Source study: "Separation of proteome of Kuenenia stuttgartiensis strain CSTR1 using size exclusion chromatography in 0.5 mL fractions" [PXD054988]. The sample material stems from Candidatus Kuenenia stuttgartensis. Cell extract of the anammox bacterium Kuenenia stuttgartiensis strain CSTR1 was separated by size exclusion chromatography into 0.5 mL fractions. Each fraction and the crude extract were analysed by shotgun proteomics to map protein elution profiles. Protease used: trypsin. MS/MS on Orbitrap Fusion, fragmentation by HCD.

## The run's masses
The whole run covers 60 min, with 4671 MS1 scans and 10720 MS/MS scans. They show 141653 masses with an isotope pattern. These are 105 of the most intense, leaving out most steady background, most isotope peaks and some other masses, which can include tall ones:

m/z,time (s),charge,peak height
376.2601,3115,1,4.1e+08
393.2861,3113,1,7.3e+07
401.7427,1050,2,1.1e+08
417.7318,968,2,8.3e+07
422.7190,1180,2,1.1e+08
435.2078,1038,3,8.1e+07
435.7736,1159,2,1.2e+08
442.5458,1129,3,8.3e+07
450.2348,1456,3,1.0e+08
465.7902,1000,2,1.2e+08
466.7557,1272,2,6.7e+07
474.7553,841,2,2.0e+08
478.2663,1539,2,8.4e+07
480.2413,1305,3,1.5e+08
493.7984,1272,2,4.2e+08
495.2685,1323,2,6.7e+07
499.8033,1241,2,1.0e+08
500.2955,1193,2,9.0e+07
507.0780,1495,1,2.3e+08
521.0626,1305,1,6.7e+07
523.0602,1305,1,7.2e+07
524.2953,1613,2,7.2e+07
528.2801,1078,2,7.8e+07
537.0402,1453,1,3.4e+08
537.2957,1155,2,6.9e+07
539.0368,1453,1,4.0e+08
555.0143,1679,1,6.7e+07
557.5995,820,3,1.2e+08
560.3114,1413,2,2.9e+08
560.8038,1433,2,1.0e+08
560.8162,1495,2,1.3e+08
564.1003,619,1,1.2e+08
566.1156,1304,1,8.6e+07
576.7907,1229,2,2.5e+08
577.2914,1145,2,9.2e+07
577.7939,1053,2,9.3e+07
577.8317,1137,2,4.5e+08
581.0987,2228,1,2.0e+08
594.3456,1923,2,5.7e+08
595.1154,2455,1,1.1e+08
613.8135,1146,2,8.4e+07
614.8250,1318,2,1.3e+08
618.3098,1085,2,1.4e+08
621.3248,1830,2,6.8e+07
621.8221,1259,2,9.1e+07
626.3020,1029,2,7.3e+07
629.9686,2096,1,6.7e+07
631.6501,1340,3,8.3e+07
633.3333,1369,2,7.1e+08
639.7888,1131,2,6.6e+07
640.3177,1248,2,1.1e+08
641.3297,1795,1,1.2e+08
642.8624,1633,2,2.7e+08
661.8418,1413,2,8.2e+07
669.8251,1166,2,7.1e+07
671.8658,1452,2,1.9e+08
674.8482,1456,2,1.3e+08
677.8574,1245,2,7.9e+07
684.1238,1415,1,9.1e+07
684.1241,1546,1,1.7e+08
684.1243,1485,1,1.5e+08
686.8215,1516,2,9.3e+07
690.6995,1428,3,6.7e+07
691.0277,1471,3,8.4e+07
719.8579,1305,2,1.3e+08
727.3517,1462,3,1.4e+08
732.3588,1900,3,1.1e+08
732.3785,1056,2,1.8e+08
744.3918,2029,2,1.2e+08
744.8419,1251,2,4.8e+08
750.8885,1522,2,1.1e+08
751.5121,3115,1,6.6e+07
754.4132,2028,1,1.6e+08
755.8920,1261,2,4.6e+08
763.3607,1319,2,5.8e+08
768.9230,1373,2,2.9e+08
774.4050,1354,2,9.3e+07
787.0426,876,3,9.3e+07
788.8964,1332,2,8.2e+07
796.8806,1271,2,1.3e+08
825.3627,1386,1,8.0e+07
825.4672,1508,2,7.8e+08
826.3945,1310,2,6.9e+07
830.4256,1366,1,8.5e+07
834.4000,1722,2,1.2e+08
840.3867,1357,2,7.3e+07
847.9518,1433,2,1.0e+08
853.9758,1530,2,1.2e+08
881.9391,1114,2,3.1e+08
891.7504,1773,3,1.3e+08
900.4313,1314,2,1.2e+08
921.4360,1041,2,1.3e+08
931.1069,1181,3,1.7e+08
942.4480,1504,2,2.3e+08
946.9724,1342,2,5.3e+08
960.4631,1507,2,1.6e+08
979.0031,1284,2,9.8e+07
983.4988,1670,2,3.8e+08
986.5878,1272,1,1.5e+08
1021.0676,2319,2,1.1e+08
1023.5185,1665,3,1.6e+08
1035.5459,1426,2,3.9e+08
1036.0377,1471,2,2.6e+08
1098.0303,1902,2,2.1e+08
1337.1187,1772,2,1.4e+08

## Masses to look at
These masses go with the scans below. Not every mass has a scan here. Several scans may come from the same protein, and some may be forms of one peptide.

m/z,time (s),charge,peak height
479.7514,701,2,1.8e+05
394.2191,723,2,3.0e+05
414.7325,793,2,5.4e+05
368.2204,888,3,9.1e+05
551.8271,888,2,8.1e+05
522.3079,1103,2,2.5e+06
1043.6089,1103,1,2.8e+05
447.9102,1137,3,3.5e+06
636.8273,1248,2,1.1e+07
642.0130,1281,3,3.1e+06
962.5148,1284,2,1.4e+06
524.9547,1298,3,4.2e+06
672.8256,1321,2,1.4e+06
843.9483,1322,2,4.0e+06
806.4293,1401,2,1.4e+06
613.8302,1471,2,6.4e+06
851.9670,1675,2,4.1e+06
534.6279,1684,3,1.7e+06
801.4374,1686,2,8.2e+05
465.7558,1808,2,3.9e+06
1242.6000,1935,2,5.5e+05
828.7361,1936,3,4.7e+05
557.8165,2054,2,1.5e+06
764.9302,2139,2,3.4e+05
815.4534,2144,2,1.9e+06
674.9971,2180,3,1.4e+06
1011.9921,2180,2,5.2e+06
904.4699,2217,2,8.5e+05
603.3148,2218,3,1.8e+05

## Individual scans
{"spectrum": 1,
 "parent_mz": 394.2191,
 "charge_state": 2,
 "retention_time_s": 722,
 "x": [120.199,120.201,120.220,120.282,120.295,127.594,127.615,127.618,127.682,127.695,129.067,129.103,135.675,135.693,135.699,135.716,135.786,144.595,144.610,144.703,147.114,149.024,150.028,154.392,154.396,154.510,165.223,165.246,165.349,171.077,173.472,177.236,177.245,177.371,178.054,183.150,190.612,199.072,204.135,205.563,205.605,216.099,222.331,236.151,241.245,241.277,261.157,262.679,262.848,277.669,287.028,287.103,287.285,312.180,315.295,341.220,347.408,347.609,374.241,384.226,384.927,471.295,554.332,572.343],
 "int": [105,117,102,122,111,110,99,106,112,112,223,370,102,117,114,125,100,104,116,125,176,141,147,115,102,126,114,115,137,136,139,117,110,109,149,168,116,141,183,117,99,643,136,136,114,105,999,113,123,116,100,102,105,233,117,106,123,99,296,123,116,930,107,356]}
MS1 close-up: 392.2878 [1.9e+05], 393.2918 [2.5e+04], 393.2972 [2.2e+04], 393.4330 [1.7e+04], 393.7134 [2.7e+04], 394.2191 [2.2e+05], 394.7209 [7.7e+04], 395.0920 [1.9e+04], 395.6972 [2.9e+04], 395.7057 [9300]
Assignment: TNTPIGGK, probability 0.99
Marked peaks: 147.114 y1, 204.135 y2, 261.157 y3, 374.241 y4, 471.295 y5, 236.151 y5^2+, 572.343 y6, 216.099 b2, 129.103 y1-H2O, 554.332 y6-H2O, 277.669 y6-H2O^2+, 199.072 b2-NH3

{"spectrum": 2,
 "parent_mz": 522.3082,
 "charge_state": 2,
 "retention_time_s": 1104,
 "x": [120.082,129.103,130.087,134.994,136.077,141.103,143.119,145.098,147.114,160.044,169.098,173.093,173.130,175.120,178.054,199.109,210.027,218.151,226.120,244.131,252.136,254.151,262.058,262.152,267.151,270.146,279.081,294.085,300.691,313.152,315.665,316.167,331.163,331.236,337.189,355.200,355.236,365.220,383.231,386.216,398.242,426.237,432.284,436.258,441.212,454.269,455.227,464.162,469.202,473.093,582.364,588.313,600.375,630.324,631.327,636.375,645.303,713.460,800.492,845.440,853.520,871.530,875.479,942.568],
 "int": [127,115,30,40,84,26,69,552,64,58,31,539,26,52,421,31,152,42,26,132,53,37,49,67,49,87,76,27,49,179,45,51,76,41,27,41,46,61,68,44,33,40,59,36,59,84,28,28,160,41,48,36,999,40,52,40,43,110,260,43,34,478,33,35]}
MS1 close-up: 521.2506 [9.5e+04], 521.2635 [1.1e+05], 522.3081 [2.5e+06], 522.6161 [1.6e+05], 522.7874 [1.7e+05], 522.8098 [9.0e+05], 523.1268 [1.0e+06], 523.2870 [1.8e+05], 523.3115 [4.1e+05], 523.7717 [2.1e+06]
Assignment: TAASIPATIAK, probability 0.99
Marked peaks: 147.114 y1, 218.151 y2, 331.236 y3, 432.284 y4, 600.375 y6, 300.691 y6^2+, 713.460 y7, 800.492 y8, 871.530 y9, 942.568 y10, 173.093 b2, 244.131 b3, 331.163 b4, 129.103 y1-H2O, 130.087 y1-NH3, 582.364 y6-H2O, 853.520 y9-H2O, 226.120 b3-H2O, 313.152 b4-H2O, 426.237 b5-H2O, 145.098 a2, 141.103 int(PA-CO), 169.098 int(PA), 252.136 int(PAT-H2O), 270.146 int(PAT), 383.231 int(IPAT), 454.269 int(PATIA)

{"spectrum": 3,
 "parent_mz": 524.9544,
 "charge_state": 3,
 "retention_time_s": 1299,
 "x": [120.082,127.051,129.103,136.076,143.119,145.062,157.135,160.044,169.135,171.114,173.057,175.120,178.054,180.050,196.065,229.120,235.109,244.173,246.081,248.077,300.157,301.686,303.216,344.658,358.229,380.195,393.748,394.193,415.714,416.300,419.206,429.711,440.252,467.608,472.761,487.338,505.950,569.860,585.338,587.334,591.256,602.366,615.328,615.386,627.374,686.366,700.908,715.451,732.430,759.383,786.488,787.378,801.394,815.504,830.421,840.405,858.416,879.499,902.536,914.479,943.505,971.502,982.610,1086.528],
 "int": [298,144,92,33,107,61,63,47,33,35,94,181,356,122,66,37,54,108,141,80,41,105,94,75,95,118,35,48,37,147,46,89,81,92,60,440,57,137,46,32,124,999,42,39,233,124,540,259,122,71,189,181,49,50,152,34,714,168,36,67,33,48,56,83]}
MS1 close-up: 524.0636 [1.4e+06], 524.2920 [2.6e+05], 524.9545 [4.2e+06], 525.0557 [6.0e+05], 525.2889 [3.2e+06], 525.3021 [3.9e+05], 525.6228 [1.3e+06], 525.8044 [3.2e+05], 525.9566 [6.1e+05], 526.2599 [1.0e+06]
Assignment: GDFDRPVAIDALKR, probability 0.99
Marked peaks: 175.120 y1, 303.216 y2, 416.300 y3, 487.338 y4, 244.173 y4^2+, 602.366 y5, 301.686 y5^2+, 715.451 y6, 358.229 y6^2+, 786.488 y7, 393.748 y7^2+, 982.610 y9, 569.860 y10^2+, 627.374 y11^2+, 700.908 y12^2+, 467.608 y12^3+, 505.950 y13^3+, 173.057 b2, 591.256 b5, 344.658 b6^2+, 787.378 b7, 394.193 b7^2+, 858.416 b8, 429.711 b8^2+, 971.502 b9, 1086.528 b10, 585.338 y5-NH3, 840.405 b8-H2O, 145.062 a2, 759.383 a7, 830.421 a8, 943.505 a9, 143.119 int(VA-CO), 171.114 int(VA), 229.120 int(ID), 300.157 int(AID), 419.206 int(FDR), 120.082 F immonium

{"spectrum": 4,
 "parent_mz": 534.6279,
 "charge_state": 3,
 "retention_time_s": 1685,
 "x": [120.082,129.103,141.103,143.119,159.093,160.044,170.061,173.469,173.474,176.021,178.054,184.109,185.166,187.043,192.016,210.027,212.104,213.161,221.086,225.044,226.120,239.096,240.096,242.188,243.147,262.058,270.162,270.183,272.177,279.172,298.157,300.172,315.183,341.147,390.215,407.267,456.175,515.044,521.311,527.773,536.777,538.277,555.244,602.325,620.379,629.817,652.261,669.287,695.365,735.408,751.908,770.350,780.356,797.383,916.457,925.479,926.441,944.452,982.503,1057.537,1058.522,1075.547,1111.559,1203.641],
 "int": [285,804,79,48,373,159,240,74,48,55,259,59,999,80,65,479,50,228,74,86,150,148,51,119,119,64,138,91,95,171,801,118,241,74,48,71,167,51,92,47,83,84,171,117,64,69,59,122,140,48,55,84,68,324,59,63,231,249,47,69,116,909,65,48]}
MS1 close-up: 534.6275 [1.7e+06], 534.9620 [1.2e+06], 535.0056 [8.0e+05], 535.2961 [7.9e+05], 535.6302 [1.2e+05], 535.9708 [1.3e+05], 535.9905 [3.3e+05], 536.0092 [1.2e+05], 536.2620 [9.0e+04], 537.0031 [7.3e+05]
Assignment: VLWKPNEDVNKFL, probability 0.99
Marked peaks: 279.172 y2, 407.267 y3, 521.311 y4, 620.379 y5, 735.408 y6, 1075.547 y9, 538.277 y9^2+, 1203.641 y10, 602.325 y10^2+, 695.365 y11^2+, 751.908 y12^2+, 213.161 b2, 982.503 b8, 1057.537 y9-H2O, 1058.522 y9-NH3, 185.166 a2, 341.147 int(PNE), 390.215 int(NKF), 456.175 int(PNED), 555.244 int(PNEDV), 669.287 int(PNEDVN), 120.082 F immonium, 159.093 W immonium

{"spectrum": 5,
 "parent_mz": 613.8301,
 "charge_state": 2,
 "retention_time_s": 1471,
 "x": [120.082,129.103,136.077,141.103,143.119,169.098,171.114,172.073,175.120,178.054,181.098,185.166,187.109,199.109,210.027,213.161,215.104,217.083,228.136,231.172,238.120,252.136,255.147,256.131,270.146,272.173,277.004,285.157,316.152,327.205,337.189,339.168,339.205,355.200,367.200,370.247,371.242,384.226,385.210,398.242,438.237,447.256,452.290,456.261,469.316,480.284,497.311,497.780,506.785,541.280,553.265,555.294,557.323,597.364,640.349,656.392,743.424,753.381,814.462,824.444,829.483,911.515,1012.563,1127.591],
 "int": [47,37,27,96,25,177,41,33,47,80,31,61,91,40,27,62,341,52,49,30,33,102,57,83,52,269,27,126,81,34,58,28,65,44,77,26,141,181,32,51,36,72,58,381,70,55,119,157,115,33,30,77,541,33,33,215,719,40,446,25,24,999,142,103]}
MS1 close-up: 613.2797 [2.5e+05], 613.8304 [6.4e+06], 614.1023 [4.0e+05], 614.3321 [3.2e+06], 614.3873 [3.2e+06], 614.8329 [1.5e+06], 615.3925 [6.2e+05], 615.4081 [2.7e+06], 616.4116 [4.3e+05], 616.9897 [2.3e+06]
Assignment: VDTPASVWVPR, probability 0.99
Marked peaks: 175.120 y1, 272.173 y2, 371.242 y3, 557.323 y4, 656.392 y5, 743.424 y6, 814.462 y7, 911.515 y8, 456.261 y8^2+, 1012.563 y9, 506.785 y9^2+, 1127.591 y10, 215.104 b2, 316.152 b3, 255.147 y2-NH3, 447.256 y8-H2O^2+, 497.780 y9-H2O^2+, 555.294 y10-H2O^2+, 553.265 b6-H2O, 187.109 a2, 141.103 int(PA-CO), 169.098 int(PA), 171.114 int(TP-CO), 181.098 int(TP-H2O), 199.109 int(TP), 217.083 int(DT), 238.120 int(PAS-H2O), 252.136 int(TPA-H2O), 256.131 int(PAS), 270.146 int(TPA), 355.200 int(PASV), 541.280 int(PASVW), 640.349 int(PASVWV)

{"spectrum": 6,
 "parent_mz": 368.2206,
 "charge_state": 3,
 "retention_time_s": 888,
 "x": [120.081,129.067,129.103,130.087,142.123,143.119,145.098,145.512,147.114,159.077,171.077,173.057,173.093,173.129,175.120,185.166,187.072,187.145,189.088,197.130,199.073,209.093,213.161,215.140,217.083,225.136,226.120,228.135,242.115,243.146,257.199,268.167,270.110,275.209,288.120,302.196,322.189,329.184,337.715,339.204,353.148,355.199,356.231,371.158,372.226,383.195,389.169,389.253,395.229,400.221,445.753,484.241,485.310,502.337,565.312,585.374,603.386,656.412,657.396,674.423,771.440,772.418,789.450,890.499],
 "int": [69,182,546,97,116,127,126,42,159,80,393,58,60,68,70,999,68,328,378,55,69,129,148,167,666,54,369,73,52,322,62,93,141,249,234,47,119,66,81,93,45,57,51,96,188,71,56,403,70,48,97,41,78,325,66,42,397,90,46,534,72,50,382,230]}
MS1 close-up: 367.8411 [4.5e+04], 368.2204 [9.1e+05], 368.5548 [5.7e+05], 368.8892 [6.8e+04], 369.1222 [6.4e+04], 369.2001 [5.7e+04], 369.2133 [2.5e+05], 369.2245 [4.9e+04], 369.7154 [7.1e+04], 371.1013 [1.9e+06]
Assignment: VITDATLNKK, probability 0.99
Marked peaks: 147.114 y1, 275.209 y2, 389.253 y3, 502.337 y4, 603.386 y5, 302.196 y5^2+, 674.423 y6, 337.715 y6^2+, 789.450 y7, 395.229 y7^2+, 890.499 y8, 445.753 y8^2+, 213.161 b2, 129.103 y1-H2O, 130.087 y1-NH3, 257.199 y2-H2O, 372.226 y3-NH3, 485.310 y4-NH3, 585.374 y5-H2O, 656.412 y6-H2O, 657.396 y6-NH3, 771.440 y7-H2O, 772.418 y7-NH3, 185.166 a2, 145.098 int(AT-CO), 159.077 int(DA-CO), 173.093 int(AT), 187.072 int(DA), 187.145 int(IT-CO), 189.088 int(TD-CO), 197.130 int(IT-H2O), 199.073 int(TD-H2O), 215.140 int(IT), 217.083 int(TD), 228.135 int(LN), 243.146 int(NK), 270.110 int(TDA-H2O), 288.120 int(TDA), 329.184 int(TLN), 356.231 int(LNK), 389.169 int(TDAT), 400.221 int(ATLN)

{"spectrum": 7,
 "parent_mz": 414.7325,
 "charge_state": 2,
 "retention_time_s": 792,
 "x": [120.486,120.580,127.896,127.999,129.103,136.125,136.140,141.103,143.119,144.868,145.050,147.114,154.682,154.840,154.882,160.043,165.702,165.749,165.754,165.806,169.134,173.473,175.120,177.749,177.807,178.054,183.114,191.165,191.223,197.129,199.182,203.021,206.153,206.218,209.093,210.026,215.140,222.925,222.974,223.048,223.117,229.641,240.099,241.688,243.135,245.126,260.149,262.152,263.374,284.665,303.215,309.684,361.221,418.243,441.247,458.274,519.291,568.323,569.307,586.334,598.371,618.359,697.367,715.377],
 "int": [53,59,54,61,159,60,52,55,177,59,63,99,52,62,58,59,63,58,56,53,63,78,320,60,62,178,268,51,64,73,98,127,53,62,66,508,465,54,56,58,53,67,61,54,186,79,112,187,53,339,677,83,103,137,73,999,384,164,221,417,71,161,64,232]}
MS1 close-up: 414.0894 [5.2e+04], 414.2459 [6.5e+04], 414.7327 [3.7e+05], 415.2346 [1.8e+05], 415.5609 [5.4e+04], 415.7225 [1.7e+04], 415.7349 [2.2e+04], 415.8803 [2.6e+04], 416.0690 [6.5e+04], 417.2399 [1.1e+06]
Assignment: [Gln->pyro-Glu]-QVVTDKR, probability 0.85
Marked peaks: 175.120 y1, 303.215 y2, 418.243 y3, 519.291 y4, 260.149 y4^2+, 618.359 y5, 309.684 y5^2+, 183.114 a2

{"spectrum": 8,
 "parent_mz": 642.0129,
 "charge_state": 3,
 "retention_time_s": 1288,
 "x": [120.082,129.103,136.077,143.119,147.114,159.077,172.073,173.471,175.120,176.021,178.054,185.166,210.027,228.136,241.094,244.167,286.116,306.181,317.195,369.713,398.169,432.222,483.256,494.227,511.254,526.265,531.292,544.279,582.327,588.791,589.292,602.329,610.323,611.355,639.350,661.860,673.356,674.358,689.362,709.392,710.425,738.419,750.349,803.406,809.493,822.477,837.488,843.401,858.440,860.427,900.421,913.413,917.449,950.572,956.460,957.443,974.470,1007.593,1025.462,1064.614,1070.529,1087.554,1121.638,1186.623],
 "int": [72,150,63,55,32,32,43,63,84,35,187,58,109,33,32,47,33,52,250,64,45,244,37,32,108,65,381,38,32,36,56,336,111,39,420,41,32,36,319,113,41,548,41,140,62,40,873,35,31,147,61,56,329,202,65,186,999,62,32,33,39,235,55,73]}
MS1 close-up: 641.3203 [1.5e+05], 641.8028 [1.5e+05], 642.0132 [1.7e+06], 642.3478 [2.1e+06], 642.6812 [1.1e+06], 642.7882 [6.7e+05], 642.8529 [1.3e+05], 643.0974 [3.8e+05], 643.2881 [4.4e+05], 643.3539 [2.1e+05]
Assignment: KPGENIVVIGGGNSAVDAAR, probability 0.99
Marked peaks: 175.120 y1, 317.195 y3, 432.222 y4, 531.292 y5, 602.329 y6, 689.362 y7, 803.406 y8, 860.427 y9, 917.449 y10, 974.470 y11, 1087.554 y12, 544.279 y12^2+, 1186.623 y13, 526.265 b5, 639.350 b6, 738.419 b7, 369.713 b7^2+, 837.488 b8, 950.572 b9, 1007.593 b10, 1064.614 b11, 1121.638 b12, 661.860 b14^2+, 843.401 y9-NH3, 900.421 y10-NH3, 956.460 y11-H2O, 957.443 y11-NH3, 1070.529 y12-NH3, 611.355 a6, 710.425 a7, 809.493 a8, 159.077 int(SA), 172.073 int(GN), 228.136 int(NI), 286.116 int(GGGN), 398.169 int(PGEN), 511.254 int(PGENI), 610.323 int(PGENIV)

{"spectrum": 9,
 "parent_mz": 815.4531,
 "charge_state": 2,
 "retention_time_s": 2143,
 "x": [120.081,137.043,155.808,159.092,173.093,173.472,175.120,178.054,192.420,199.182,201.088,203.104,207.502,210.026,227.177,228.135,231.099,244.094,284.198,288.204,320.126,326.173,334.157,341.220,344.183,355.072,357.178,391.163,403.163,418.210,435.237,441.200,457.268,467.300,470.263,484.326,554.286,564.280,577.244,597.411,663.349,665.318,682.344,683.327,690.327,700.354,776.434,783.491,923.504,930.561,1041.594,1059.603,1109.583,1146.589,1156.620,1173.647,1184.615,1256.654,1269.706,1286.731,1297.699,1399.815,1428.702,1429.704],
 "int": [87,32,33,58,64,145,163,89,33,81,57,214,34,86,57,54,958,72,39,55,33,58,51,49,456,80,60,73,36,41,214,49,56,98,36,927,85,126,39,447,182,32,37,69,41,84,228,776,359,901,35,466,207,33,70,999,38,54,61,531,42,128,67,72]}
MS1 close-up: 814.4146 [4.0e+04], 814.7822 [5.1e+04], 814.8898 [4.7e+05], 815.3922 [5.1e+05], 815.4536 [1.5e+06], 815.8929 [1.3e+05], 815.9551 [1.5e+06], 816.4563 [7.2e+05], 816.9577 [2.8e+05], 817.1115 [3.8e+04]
Assignment: TEILNEFWLPVIR, probability 0.99
Marked peaks: 175.120 y1, 288.204 y2, 484.326 y4, 597.411 y5, 783.491 y6, 930.561 y7, 1059.603 y8, 1173.647 y9, 1286.731 y10, 1399.815 y11, 231.099 b2, 344.183 b3, 457.268 b4, 700.354 b6, 1146.589 b9, 467.300 y4-NH3, 1041.594 y8-H2O, 1156.620 y9-NH3, 1269.706 y10-NH3, 326.173 b3-H2O, 554.286 b5-NH3, 682.344 b6-H2O, 683.327 b6-NH3, 203.104 a2, 199.182 int(IL-CO), 227.177 int(IL), 228.135 int(LN), 244.094 int(NE), 334.157 int(FW), 341.220 int(ILN), 357.178 int(LNE), 391.163 int(NEF), 470.263 int(EILN), 577.244 int(NEFW), 120.081 F immonium, 159.092 W immonium

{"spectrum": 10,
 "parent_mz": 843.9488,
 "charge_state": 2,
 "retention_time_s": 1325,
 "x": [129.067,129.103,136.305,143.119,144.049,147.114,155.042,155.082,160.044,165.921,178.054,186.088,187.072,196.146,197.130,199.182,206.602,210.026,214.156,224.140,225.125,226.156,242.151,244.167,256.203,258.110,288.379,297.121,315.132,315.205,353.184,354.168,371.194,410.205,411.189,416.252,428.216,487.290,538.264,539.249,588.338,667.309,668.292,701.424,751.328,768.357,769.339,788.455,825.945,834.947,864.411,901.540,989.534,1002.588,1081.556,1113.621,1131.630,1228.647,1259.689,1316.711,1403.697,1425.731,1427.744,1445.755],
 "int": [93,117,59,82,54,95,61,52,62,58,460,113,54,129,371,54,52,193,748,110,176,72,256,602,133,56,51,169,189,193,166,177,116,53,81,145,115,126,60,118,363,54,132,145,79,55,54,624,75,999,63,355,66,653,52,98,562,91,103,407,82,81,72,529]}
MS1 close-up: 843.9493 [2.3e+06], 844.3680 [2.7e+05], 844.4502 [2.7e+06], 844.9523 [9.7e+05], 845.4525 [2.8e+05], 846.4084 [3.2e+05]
Assignment: QIEGQETLSITATAPK, probability 0.99
Marked peaks: 147.114 y1, 244.167 y2, 315.205 y3, 416.252 y4, 487.290 y5, 588.338 y6, 701.424 y7, 788.455 y8, 901.540 y9, 1002.588 y10, 1131.630 y11, 1259.689 y12, 1316.711 y13, 1445.755 y14, 242.151 b2, 371.194 b3, 428.216 b4, 129.103 y1-H2O, 226.156 y2-H2O, 1113.621 y11-H2O, 1427.744 y14-H2O, 224.140 b2-H2O, 225.125 b2-NH3, 353.184 b3-H2O, 354.168 b3-NH3, 410.205 b4-H2O, 411.189 b4-NH3, 538.264 b5-H2O, 539.249 b5-NH3, 667.309 b6-H2O, 668.292 b6-NH3, 768.357 b7-H2O, 769.339 b7-NH3, 1081.556 b10-H2O, 1425.731 b14-H2O, 214.156 a2, 834.947 precursor-H2O^2+, 186.088 int(GQ), 187.072 int(EG), 258.110 int(QE), 297.121 int(EGQ-H2O), 315.132 int(EGQ)

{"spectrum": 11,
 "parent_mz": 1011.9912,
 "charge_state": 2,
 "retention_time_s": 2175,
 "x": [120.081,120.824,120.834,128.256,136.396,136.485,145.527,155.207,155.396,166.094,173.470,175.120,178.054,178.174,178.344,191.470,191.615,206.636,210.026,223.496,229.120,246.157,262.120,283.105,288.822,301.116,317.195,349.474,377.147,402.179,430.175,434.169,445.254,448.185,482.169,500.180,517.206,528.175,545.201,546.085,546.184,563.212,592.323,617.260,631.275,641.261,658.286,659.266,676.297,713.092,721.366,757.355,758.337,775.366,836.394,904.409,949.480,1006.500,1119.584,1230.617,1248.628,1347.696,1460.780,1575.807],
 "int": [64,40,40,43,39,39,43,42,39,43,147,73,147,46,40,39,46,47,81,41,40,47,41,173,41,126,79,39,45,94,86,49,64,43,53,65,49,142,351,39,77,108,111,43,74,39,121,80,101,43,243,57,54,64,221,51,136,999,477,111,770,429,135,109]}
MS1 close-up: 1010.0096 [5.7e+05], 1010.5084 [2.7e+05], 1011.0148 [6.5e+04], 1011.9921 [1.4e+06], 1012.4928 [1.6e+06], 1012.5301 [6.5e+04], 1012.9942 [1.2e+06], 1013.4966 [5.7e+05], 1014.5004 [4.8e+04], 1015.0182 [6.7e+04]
Assignment: EGNFDLVELGLDEFQAAR, probability 0.99
Marked peaks: 175.120 y1, 246.157 y2, 317.195 y3, 445.254 y4, 592.323 y5, 721.366 y6, 836.394 y7, 949.480 y8, 1006.500 y9, 1119.584 y10, 1248.628 y11, 1347.696 y12, 1460.780 y13, 1575.807 y14, 301.116 b3, 448.185 b4, 563.212 b5, 676.297 b6, 775.366 b7, 904.409 b8, 1230.617 y11-H2O, 283.105 b3-H2O, 430.175 b4-H2O, 545.201 b5-H2O, 546.184 b5-NH3, 658.286 b6-H2O, 659.266 b6-NH3, 757.355 b7-H2O, 758.337 b7-NH3, 229.120 int(DL), 262.120 int(NF), 377.147 int(NFD), 434.169 int(GNFD), 120.081 F immonium

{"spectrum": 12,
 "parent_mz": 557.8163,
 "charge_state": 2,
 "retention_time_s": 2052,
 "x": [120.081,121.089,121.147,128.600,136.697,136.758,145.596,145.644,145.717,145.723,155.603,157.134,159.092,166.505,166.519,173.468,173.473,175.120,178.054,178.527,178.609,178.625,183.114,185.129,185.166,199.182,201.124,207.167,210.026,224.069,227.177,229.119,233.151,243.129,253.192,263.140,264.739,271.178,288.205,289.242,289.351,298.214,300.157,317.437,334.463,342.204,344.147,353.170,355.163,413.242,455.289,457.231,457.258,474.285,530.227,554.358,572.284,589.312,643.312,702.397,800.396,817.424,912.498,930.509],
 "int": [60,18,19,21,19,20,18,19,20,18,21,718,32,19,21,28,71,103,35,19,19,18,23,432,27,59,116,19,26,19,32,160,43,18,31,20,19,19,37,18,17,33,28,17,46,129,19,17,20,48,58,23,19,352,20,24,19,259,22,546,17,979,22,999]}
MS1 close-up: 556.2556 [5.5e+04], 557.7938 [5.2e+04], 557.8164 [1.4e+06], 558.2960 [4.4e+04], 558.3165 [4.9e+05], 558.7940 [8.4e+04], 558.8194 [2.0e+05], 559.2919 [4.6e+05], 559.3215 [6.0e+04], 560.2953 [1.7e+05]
Assignment: ALLDLDWLR, probability 0.99
Marked peaks: 175.120 y1, 288.205 y2, 474.285 y3, 589.312 y4, 702.397 y5, 817.424 y6, 930.509 y7, 185.129 b2, 298.214 b3, 413.242 b4, 271.178 y2-NH3, 457.258 y3-NH3, 572.284 y4-NH3, 800.396 y6-NH3, 912.498 y7-H2O, 157.134 a2, 199.182 int(LL-CO), 201.124 int(LD-CO), 227.177 int(LL), 229.119 int(LD), 342.204 int(LLD), 344.147 int(DLD), 455.289 int(LLDL), 457.231 int(LDLD), 530.227 int(DLDW), 159.092 W immonium

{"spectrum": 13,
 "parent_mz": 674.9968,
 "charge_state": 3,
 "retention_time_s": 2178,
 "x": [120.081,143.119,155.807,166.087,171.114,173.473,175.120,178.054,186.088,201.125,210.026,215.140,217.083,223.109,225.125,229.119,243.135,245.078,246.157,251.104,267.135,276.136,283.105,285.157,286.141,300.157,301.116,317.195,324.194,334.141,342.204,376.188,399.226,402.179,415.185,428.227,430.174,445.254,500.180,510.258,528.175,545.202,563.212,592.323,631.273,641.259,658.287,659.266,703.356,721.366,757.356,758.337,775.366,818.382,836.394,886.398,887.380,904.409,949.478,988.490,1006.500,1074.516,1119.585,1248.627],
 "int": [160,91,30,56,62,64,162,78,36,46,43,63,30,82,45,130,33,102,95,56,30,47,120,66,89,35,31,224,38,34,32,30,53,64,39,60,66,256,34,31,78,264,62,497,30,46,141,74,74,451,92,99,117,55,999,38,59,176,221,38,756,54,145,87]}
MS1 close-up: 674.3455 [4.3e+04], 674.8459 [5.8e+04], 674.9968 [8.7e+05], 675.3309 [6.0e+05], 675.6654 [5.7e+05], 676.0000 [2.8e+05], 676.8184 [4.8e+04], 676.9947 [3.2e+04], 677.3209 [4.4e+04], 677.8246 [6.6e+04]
The same neutral mass as scan 11, at another charge and at about the same time. The peaks in common include that scan's y4, y5, y6, y7, y8, y9, y10 and y11.
Assignment: EGNFDLVELGLDEFQAAR, probability 0.99
Marked peaks: 175.120 y1, 246.157 y2, 317.195 y3, 445.254 y4, 592.323 y5, 721.366 y6, 836.394 y7, 949.478 y8, 1006.500 y9, 1119.585 y10, 1248.627 y11, 301.116 b3, 563.212 b5, 775.366 b7, 904.409 b8, 1074.516 b10, 428.227 y4-NH3, 703.356 y6-H2O, 818.382 y7-H2O, 988.490 y9-H2O, 283.105 b3-H2O, 430.174 b4-H2O, 545.202 b5-H2O, 658.287 b6-H2O, 659.266 b6-NH3, 757.356 b7-H2O, 758.337 b7-NH3, 886.398 b8-H2O, 887.380 b8-NH3, 143.119 int(LG-CO), 171.114 int(LG), 201.125 int(DL-CO), 215.140 int(EL-CO), 217.083 int(DE-CO), 225.125 int(EL-H2O), 229.119 int(DL), 243.135 int(EL), 245.078 int(DE), 276.136 int(FQ), 286.141 int(GLD), 300.157 int(ELG), 324.194 int(LVE-H2O), 342.204 int(LVE), 376.188 int(FDL), 399.226 int(VELG), 415.185 int(GLDE), 120.081 F immonium

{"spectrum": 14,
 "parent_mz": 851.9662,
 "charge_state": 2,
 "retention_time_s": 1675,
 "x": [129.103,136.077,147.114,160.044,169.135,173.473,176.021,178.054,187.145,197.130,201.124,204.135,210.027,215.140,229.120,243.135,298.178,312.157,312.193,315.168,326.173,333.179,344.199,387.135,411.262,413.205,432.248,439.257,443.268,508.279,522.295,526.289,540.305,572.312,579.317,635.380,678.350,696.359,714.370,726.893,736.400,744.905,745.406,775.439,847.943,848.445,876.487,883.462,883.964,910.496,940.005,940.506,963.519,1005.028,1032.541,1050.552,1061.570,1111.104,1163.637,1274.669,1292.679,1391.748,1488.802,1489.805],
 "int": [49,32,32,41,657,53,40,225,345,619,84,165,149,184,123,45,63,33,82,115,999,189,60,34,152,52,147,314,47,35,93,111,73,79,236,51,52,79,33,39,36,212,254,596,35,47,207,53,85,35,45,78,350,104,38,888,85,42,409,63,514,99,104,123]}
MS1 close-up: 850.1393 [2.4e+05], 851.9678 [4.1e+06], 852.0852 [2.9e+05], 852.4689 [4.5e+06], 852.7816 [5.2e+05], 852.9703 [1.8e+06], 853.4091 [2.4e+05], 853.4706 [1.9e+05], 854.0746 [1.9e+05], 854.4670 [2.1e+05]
Assignment: TLPVEISSTPVFVEGK, probability 0.99
Marked peaks: 147.114 y1, 204.135 y2, 333.179 y3, 432.248 y4, 579.317 y5, 775.439 y7, 876.487 y8, 963.519 y9, 1050.552 y10, 1163.637 y11, 1292.679 y12, 1391.748 y13, 1488.802 y14, 744.905 y14^2+, 215.140 b2, 312.193 b3, 411.262 b4, 540.305 b5, 129.103 y1-H2O, 315.168 y3-H2O, 1032.541 y10-H2O, 1274.669 y12-H2O, 197.130 b2-H2O, 522.295 b5-H2O, 635.380 b6-H2O, 910.496 b9-H2O, 187.145 a2, 201.124 int(IS), 229.120 int(VE), 243.135 int(EI), 298.178 int(TPV), 326.173 int(PVE), 344.199 int(PVF), 439.257 int(LPVE), 443.268 int(PVFV), 526.289 int(PVEIS), 572.312 int(PVFVE), 745.406 y14^2+ M+1, 1489.805 y14 M+1

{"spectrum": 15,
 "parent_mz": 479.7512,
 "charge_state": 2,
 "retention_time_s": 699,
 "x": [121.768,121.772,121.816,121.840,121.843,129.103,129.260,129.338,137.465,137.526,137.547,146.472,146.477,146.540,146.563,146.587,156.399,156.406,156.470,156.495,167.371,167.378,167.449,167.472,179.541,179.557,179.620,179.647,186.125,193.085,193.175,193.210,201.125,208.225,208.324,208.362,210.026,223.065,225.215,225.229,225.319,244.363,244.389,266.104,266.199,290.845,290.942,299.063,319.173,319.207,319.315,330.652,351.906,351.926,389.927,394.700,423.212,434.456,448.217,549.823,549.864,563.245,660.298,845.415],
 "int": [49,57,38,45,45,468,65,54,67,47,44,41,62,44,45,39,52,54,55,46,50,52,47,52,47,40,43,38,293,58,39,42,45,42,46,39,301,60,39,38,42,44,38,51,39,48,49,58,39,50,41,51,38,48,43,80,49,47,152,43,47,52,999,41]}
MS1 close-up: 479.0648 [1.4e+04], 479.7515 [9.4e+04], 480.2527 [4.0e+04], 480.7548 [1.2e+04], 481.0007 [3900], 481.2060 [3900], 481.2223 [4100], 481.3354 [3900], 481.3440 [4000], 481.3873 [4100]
Assignment: LGKPDESGR, probability 0.99
Marked peaks: 319.173 y3, 448.217 y4, 563.245 y5, 660.298 y6, 330.652 y6^2+, 394.700 y7^2+, 845.415 y8, 423.212 y8^2+

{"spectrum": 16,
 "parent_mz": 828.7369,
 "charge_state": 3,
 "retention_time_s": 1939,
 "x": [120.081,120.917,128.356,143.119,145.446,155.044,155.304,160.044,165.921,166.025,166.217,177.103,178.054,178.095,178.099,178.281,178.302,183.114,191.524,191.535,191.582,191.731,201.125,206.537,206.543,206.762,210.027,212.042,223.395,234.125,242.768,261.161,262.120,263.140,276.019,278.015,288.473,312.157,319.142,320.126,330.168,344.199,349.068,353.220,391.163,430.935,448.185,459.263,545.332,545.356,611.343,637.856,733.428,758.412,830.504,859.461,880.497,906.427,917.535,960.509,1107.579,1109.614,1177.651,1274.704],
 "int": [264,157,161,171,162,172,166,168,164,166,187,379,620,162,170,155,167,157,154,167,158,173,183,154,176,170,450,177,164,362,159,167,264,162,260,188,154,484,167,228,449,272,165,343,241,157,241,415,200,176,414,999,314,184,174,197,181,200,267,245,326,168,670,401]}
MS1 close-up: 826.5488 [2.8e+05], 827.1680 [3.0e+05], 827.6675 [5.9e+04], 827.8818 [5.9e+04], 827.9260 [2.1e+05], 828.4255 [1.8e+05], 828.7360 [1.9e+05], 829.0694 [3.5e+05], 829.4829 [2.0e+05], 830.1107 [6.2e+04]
Assignment: NFEFDGITGDNPPYSTAIELGVK, probability 0.90
Marked peaks: 545.332 y5, 830.504 y8, 917.535 y9, 1177.651 y11, 1274.704 y12, 637.856 y12^2+, 262.120 b2, 391.163 b3, 234.125 a2, 320.126 int(FDG), 120.081 F immonium

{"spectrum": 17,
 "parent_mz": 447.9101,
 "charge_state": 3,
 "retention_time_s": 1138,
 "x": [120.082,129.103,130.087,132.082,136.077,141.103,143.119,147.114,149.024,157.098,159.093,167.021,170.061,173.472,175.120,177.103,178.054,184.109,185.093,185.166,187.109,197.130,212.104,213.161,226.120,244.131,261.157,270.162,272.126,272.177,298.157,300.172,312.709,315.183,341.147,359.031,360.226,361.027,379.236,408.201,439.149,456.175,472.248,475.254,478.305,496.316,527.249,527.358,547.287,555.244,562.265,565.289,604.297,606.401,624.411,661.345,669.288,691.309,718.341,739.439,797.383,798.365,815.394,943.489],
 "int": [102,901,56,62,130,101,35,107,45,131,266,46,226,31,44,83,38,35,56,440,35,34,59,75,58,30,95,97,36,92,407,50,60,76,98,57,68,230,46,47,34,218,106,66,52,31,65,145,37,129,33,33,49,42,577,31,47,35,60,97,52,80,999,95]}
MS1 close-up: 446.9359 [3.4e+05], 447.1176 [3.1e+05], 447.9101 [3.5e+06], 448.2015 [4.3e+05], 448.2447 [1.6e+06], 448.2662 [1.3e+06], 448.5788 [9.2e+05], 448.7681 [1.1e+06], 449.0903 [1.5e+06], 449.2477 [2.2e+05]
Compared with scan 4, this peptide measures about 260.15 Da lighter. Recurring here: that scan's b2. Shifted by that mass: scan 4's y3 to 147.114 (y1 here), y4 to 261.157 (y2 here), y5 to 360.226 (y3 here), y6 to 475.254 (y4 here), y9 to 815.394 (y7 here).
Assignment: VLWKPNEDVNK, probability 0.99
Marked peaks: 147.114 y1, 261.157 y2, 360.226 y3, 475.254 y4, 604.297 y5, 718.341 y6, 815.394 y7, 408.201 y7^2+, 943.489 y8, 472.248 y8^2+, 565.289 y9^2+, 213.161 b2, 129.103 y1-H2O, 130.087 y1-NH3, 244.131 y2-NH3, 797.383 y7-H2O, 798.365 y7-NH3, 185.166 a2, 341.147 int(PNE), 456.175 int(PNED), 555.244 int(PNEDV), 669.288 int(PNEDVN), 159.093 W immonium

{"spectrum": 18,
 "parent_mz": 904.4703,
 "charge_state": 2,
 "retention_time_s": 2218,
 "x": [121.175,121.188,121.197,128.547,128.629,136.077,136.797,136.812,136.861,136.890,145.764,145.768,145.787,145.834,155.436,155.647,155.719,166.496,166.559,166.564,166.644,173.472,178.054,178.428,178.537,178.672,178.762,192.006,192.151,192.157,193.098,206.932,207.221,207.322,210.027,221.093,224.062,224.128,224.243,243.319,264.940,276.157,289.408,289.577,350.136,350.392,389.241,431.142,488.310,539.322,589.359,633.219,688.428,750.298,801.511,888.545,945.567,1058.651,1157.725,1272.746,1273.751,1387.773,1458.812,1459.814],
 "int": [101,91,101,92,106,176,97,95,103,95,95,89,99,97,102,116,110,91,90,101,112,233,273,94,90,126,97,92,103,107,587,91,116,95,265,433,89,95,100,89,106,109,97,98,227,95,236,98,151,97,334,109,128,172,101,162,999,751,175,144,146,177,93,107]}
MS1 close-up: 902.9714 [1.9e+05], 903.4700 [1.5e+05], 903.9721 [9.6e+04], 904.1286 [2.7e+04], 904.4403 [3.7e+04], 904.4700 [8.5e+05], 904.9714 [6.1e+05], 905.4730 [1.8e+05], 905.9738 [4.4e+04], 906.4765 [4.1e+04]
Assignment: GYEADDVIGSLVTVLEK, probability 0.99
Marked peaks: 276.157 y2, 389.241 y3, 488.310 y4, 589.359 y5, 688.428 y6, 801.511 y7, 888.545 y8, 945.567 y9, 1058.651 y10, 1157.725 y11, 1272.746 y12, 1387.773 y13, 1458.812 y14, 221.093 b2, 350.136 b3, 750.298 b7, 633.219 b6-H2O, 193.098 a2, 431.142 int(EADD), 136.077 Y immonium, 1273.751 y12 M+1, 1459.814 y14 M+1

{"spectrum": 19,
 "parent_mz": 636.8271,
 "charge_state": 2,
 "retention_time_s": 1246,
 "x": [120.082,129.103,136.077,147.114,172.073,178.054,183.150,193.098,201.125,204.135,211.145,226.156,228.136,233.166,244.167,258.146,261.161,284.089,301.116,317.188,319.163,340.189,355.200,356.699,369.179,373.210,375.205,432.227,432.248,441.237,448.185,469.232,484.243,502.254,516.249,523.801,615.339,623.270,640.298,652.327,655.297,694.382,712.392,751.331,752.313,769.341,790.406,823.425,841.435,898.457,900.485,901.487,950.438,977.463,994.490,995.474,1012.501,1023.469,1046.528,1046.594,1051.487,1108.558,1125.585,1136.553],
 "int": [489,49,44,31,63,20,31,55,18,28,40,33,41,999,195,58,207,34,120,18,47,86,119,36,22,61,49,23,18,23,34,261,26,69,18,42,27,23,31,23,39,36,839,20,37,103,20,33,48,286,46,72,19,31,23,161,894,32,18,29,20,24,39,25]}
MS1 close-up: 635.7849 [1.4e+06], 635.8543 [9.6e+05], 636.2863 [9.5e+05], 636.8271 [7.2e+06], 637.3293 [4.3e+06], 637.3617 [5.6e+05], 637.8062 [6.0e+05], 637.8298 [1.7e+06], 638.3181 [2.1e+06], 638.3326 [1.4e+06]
Assignment: FINGEPLEEPK, probability 0.99
Marked peaks: 147.114 y1, 244.167 y2, 373.210 y3, 502.254 y4, 615.339 y5, 712.392 y6, 356.699 y6^2+, 841.435 y7, 898.457 y8, 1012.501 y9, 1125.585 y10, 261.161 b2, 375.205 b3, 432.227 b4, 129.103 y1-H2O, 226.156 y2-H2O, 355.200 y3-H2O, 484.243 y4-H2O, 694.382 y6-H2O, 823.425 y7-H2O, 994.490 y9-H2O, 995.474 y9-NH3, 1108.558 y10-NH3, 233.166 a2, 172.073 int(NG), 183.150 int(PL-CO), 211.145 int(PL), 228.136 int(IN), 301.116 int(NGE), 340.189 int(EPL), 469.232 int(EPLE), 120.082 F immonium

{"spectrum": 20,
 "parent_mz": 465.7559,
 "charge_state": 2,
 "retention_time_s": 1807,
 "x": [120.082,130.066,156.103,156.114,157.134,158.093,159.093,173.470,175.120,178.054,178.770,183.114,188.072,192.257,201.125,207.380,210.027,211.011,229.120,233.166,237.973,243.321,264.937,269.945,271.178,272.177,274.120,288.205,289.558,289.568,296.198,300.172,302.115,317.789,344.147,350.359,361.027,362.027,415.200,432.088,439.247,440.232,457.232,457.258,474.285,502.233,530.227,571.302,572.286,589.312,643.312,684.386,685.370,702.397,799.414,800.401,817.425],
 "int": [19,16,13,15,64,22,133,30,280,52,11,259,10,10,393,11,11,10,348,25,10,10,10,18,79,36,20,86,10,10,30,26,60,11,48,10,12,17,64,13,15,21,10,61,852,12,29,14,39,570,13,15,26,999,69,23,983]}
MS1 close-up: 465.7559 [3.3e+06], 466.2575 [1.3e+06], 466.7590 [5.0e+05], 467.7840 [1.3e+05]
Compared with scan 12, this peptide measures about 184.12 Da lighter. The peaks in common include that scan's y1, y2, y3, y4, y5 and y6. Shifted by that mass: that scan's b4 to 229.120 (b2 here).
Assignment: LDLDWLR, probability 0.99
Marked peaks: 175.120 y1, 288.205 y2, 474.285 y3, 589.312 y4, 702.397 y5, 817.425 y6, 229.120 b2, 457.232 b4, 643.312 b5, 158.093 y1-NH3, 271.178 y2-NH3, 457.258 y3-NH3, 571.302 y4-H2O, 572.286 y4-NH3, 684.386 y5-H2O, 685.370 y5-NH3, 799.414 y6-H2O, 800.401 y6-NH3, 201.125 a2, 272.177 int(WL-CO), 274.120 int(DW-CO), 300.172 int(WL), 302.115 int(DW), 344.147 int(DLD), 415.200 int(LDW), 530.227 int(DLDW), 159.093 W immonium

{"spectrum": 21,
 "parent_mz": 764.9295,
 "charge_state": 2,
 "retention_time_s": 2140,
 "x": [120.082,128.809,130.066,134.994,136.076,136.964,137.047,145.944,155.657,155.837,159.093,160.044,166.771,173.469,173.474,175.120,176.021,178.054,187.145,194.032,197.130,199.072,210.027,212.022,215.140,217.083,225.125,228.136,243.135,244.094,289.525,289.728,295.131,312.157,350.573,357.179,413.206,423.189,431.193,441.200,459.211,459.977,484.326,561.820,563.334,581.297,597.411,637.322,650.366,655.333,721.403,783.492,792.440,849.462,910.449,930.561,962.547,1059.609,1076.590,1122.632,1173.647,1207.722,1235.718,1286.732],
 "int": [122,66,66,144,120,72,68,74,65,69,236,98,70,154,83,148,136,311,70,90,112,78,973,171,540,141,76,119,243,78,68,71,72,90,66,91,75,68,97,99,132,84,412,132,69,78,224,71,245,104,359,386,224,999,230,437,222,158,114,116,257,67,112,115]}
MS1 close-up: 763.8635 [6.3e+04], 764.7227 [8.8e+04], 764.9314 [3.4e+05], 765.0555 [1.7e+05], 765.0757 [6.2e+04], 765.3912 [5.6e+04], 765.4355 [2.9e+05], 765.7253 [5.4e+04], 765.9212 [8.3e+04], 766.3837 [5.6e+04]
Against scan 9, the neutral mass is about 101.05 Da lighter. Shared peaks include that scan's y1, y4, y5, y6, y7, y8, y9 and y10. Moved by the same mass: scan 9's b3 to 243.135 (b2 here).
Assignment: EILNEFWLPVIR, probability 0.99
Marked peaks: 175.120 y1, 484.326 y4, 597.411 y5, 783.492 y6, 930.561 y7, 1059.609 y8, 1173.647 y9, 1286.732 y10, 243.135 b2, 225.125 b2-H2O, 581.297 b5-H2O, 215.140 a2, 357.179 int(LNE), 120.082 F immonium, 159.093 W immonium

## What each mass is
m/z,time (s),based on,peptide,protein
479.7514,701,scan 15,LGKPDESGR,"Putative NAD(P) oxidoreductase, FAD-containing subunit (Q1Q5P1)"
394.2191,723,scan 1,TNTPIGGK,"Putative NAD(P) oxidoreductase, FAD-containing subunit (Q1Q5P1)"
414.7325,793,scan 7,[Gln->pyro-Glu]-QVVTDKR,Exported protein (Q1PV57)
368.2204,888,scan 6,VITDATLNKK,Exported protein (Q1PV57)
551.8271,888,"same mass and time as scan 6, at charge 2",VITDATLNKK,Exported protein (Q1PV57)
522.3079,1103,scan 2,TAASIPATIAK,Asl1-like glycosyl hydrolase catalytic domain-containing protein (Q1PUP1)
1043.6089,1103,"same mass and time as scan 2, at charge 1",TAASIPATIAK,Asl1-like glycosyl hydrolase catalytic domain-containing protein (Q1PUP1)
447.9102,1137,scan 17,VLWKPNEDVNK,"Putative NAD(P) oxidoreductase, FAD-containing subunit (Q1Q5P1)"
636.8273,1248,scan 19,FINGEPLEEPK,"Putative NAD(P) oxidoreductase, FAD-containing subunit (Q1Q5P1)"
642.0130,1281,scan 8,KPGENIVVIGGGNSAVDAAR,"Putative NAD(P) oxidoreductase, FAD-containing subunit (Q1Q5P1)"
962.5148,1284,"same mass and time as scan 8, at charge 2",KPGENIVVIGGGNSAVDAAR,"Putative NAD(P) oxidoreductase, FAD-containing subunit (Q1Q5P1)"
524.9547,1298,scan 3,GDFDRPVAIDALKR,"Putative NAD(P) oxidoreductase, FAD-containing subunit (Q1Q5P1)"
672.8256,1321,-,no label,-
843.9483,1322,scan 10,QIEGQETLSITATAPK,Exported protein (Q1PV57)
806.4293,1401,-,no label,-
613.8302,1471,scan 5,VDTPASVWVPR,Exported protein (Q1PV57)
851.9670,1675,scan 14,TLPVEISSTPVFVEGK,Asl1-like glycosyl hydrolase catalytic domain-containing protein (Q1PUP1)
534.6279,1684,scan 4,VLWKPNEDVNKFL,"Putative NAD(P) oxidoreductase, FAD-containing subunit (Q1Q5P1)"
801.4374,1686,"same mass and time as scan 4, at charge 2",VLWKPNEDVNKFL,"Putative NAD(P) oxidoreductase, FAD-containing subunit (Q1Q5P1)"
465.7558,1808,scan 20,LDLDWLR,"Putative NAD(P) oxidoreductase, FAD-containing subunit (Q1Q5P1)"
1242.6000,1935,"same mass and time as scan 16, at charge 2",NFEFDGITGDNPPYSTAIELGVK,Asl1-like glycosyl hydrolase catalytic domain-containing protein (Q1PUP1)
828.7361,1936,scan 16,NFEFDGITGDNPPYSTAIELGVK,Asl1-like glycosyl hydrolase catalytic domain-containing protein (Q1PUP1)
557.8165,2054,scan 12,ALLDLDWLR,"Putative NAD(P) oxidoreductase, FAD-containing subunit (Q1Q5P1)"
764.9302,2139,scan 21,EILNEFWLPVIR,Asl1-like glycosyl hydrolase catalytic domain-containing protein (Q1PUP1)
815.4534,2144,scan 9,TEILNEFWLPVIR,Asl1-like glycosyl hydrolase catalytic domain-containing protein (Q1PUP1)
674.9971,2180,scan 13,EGNFDLVELGLDEFQAAR,"Putative NAD(P) oxidoreductase, FAD-containing subunit (Q1Q5P1)"
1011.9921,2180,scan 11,EGNFDLVELGLDEFQAAR,"Putative NAD(P) oxidoreductase, FAD-containing subunit (Q1Q5P1)"
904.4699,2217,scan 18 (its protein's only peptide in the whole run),GYEADDVIGSLVTVLEK,polA (rests on one peptide)
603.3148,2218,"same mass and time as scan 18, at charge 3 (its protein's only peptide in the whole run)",GYEADDVIGSLVTVLEK,polA (rests on one peptide)

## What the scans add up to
- Scans 1, 3, 4, 8, 11, 12, 13, 15, 17, 19 and 20: 10 peptides of Putative NAD(P) oxidoreductase, FAD-containing subunit (KsCSTR_29670, Q1Q5P1, Kuenenia stuttgartiensis). These scans cover residues 13-21, 80-93, 184-191, 246-265, 328-336, 424-434, 470-487 and 569-581 of its 581 residues.
- Scans 2, 9, 14, 16 and 21: 5 peptides of Asl1-like glycosyl hydrolase catalytic domain-containing protein (KsCSTR_38890, Q1PUP1, Kuenenia stuttgartiensis). These scans cover residues 65-87, 296-308, 527-542 and 678-688 of its 757 residues.
- Scans 5, 6, 7 and 10: 4 peptides of Exported protein (KsCSTR_00790, Q1PV57, Kuenenia stuttgartiensis). These scans cover residues 37-53 and 99-125 of its 142 residues.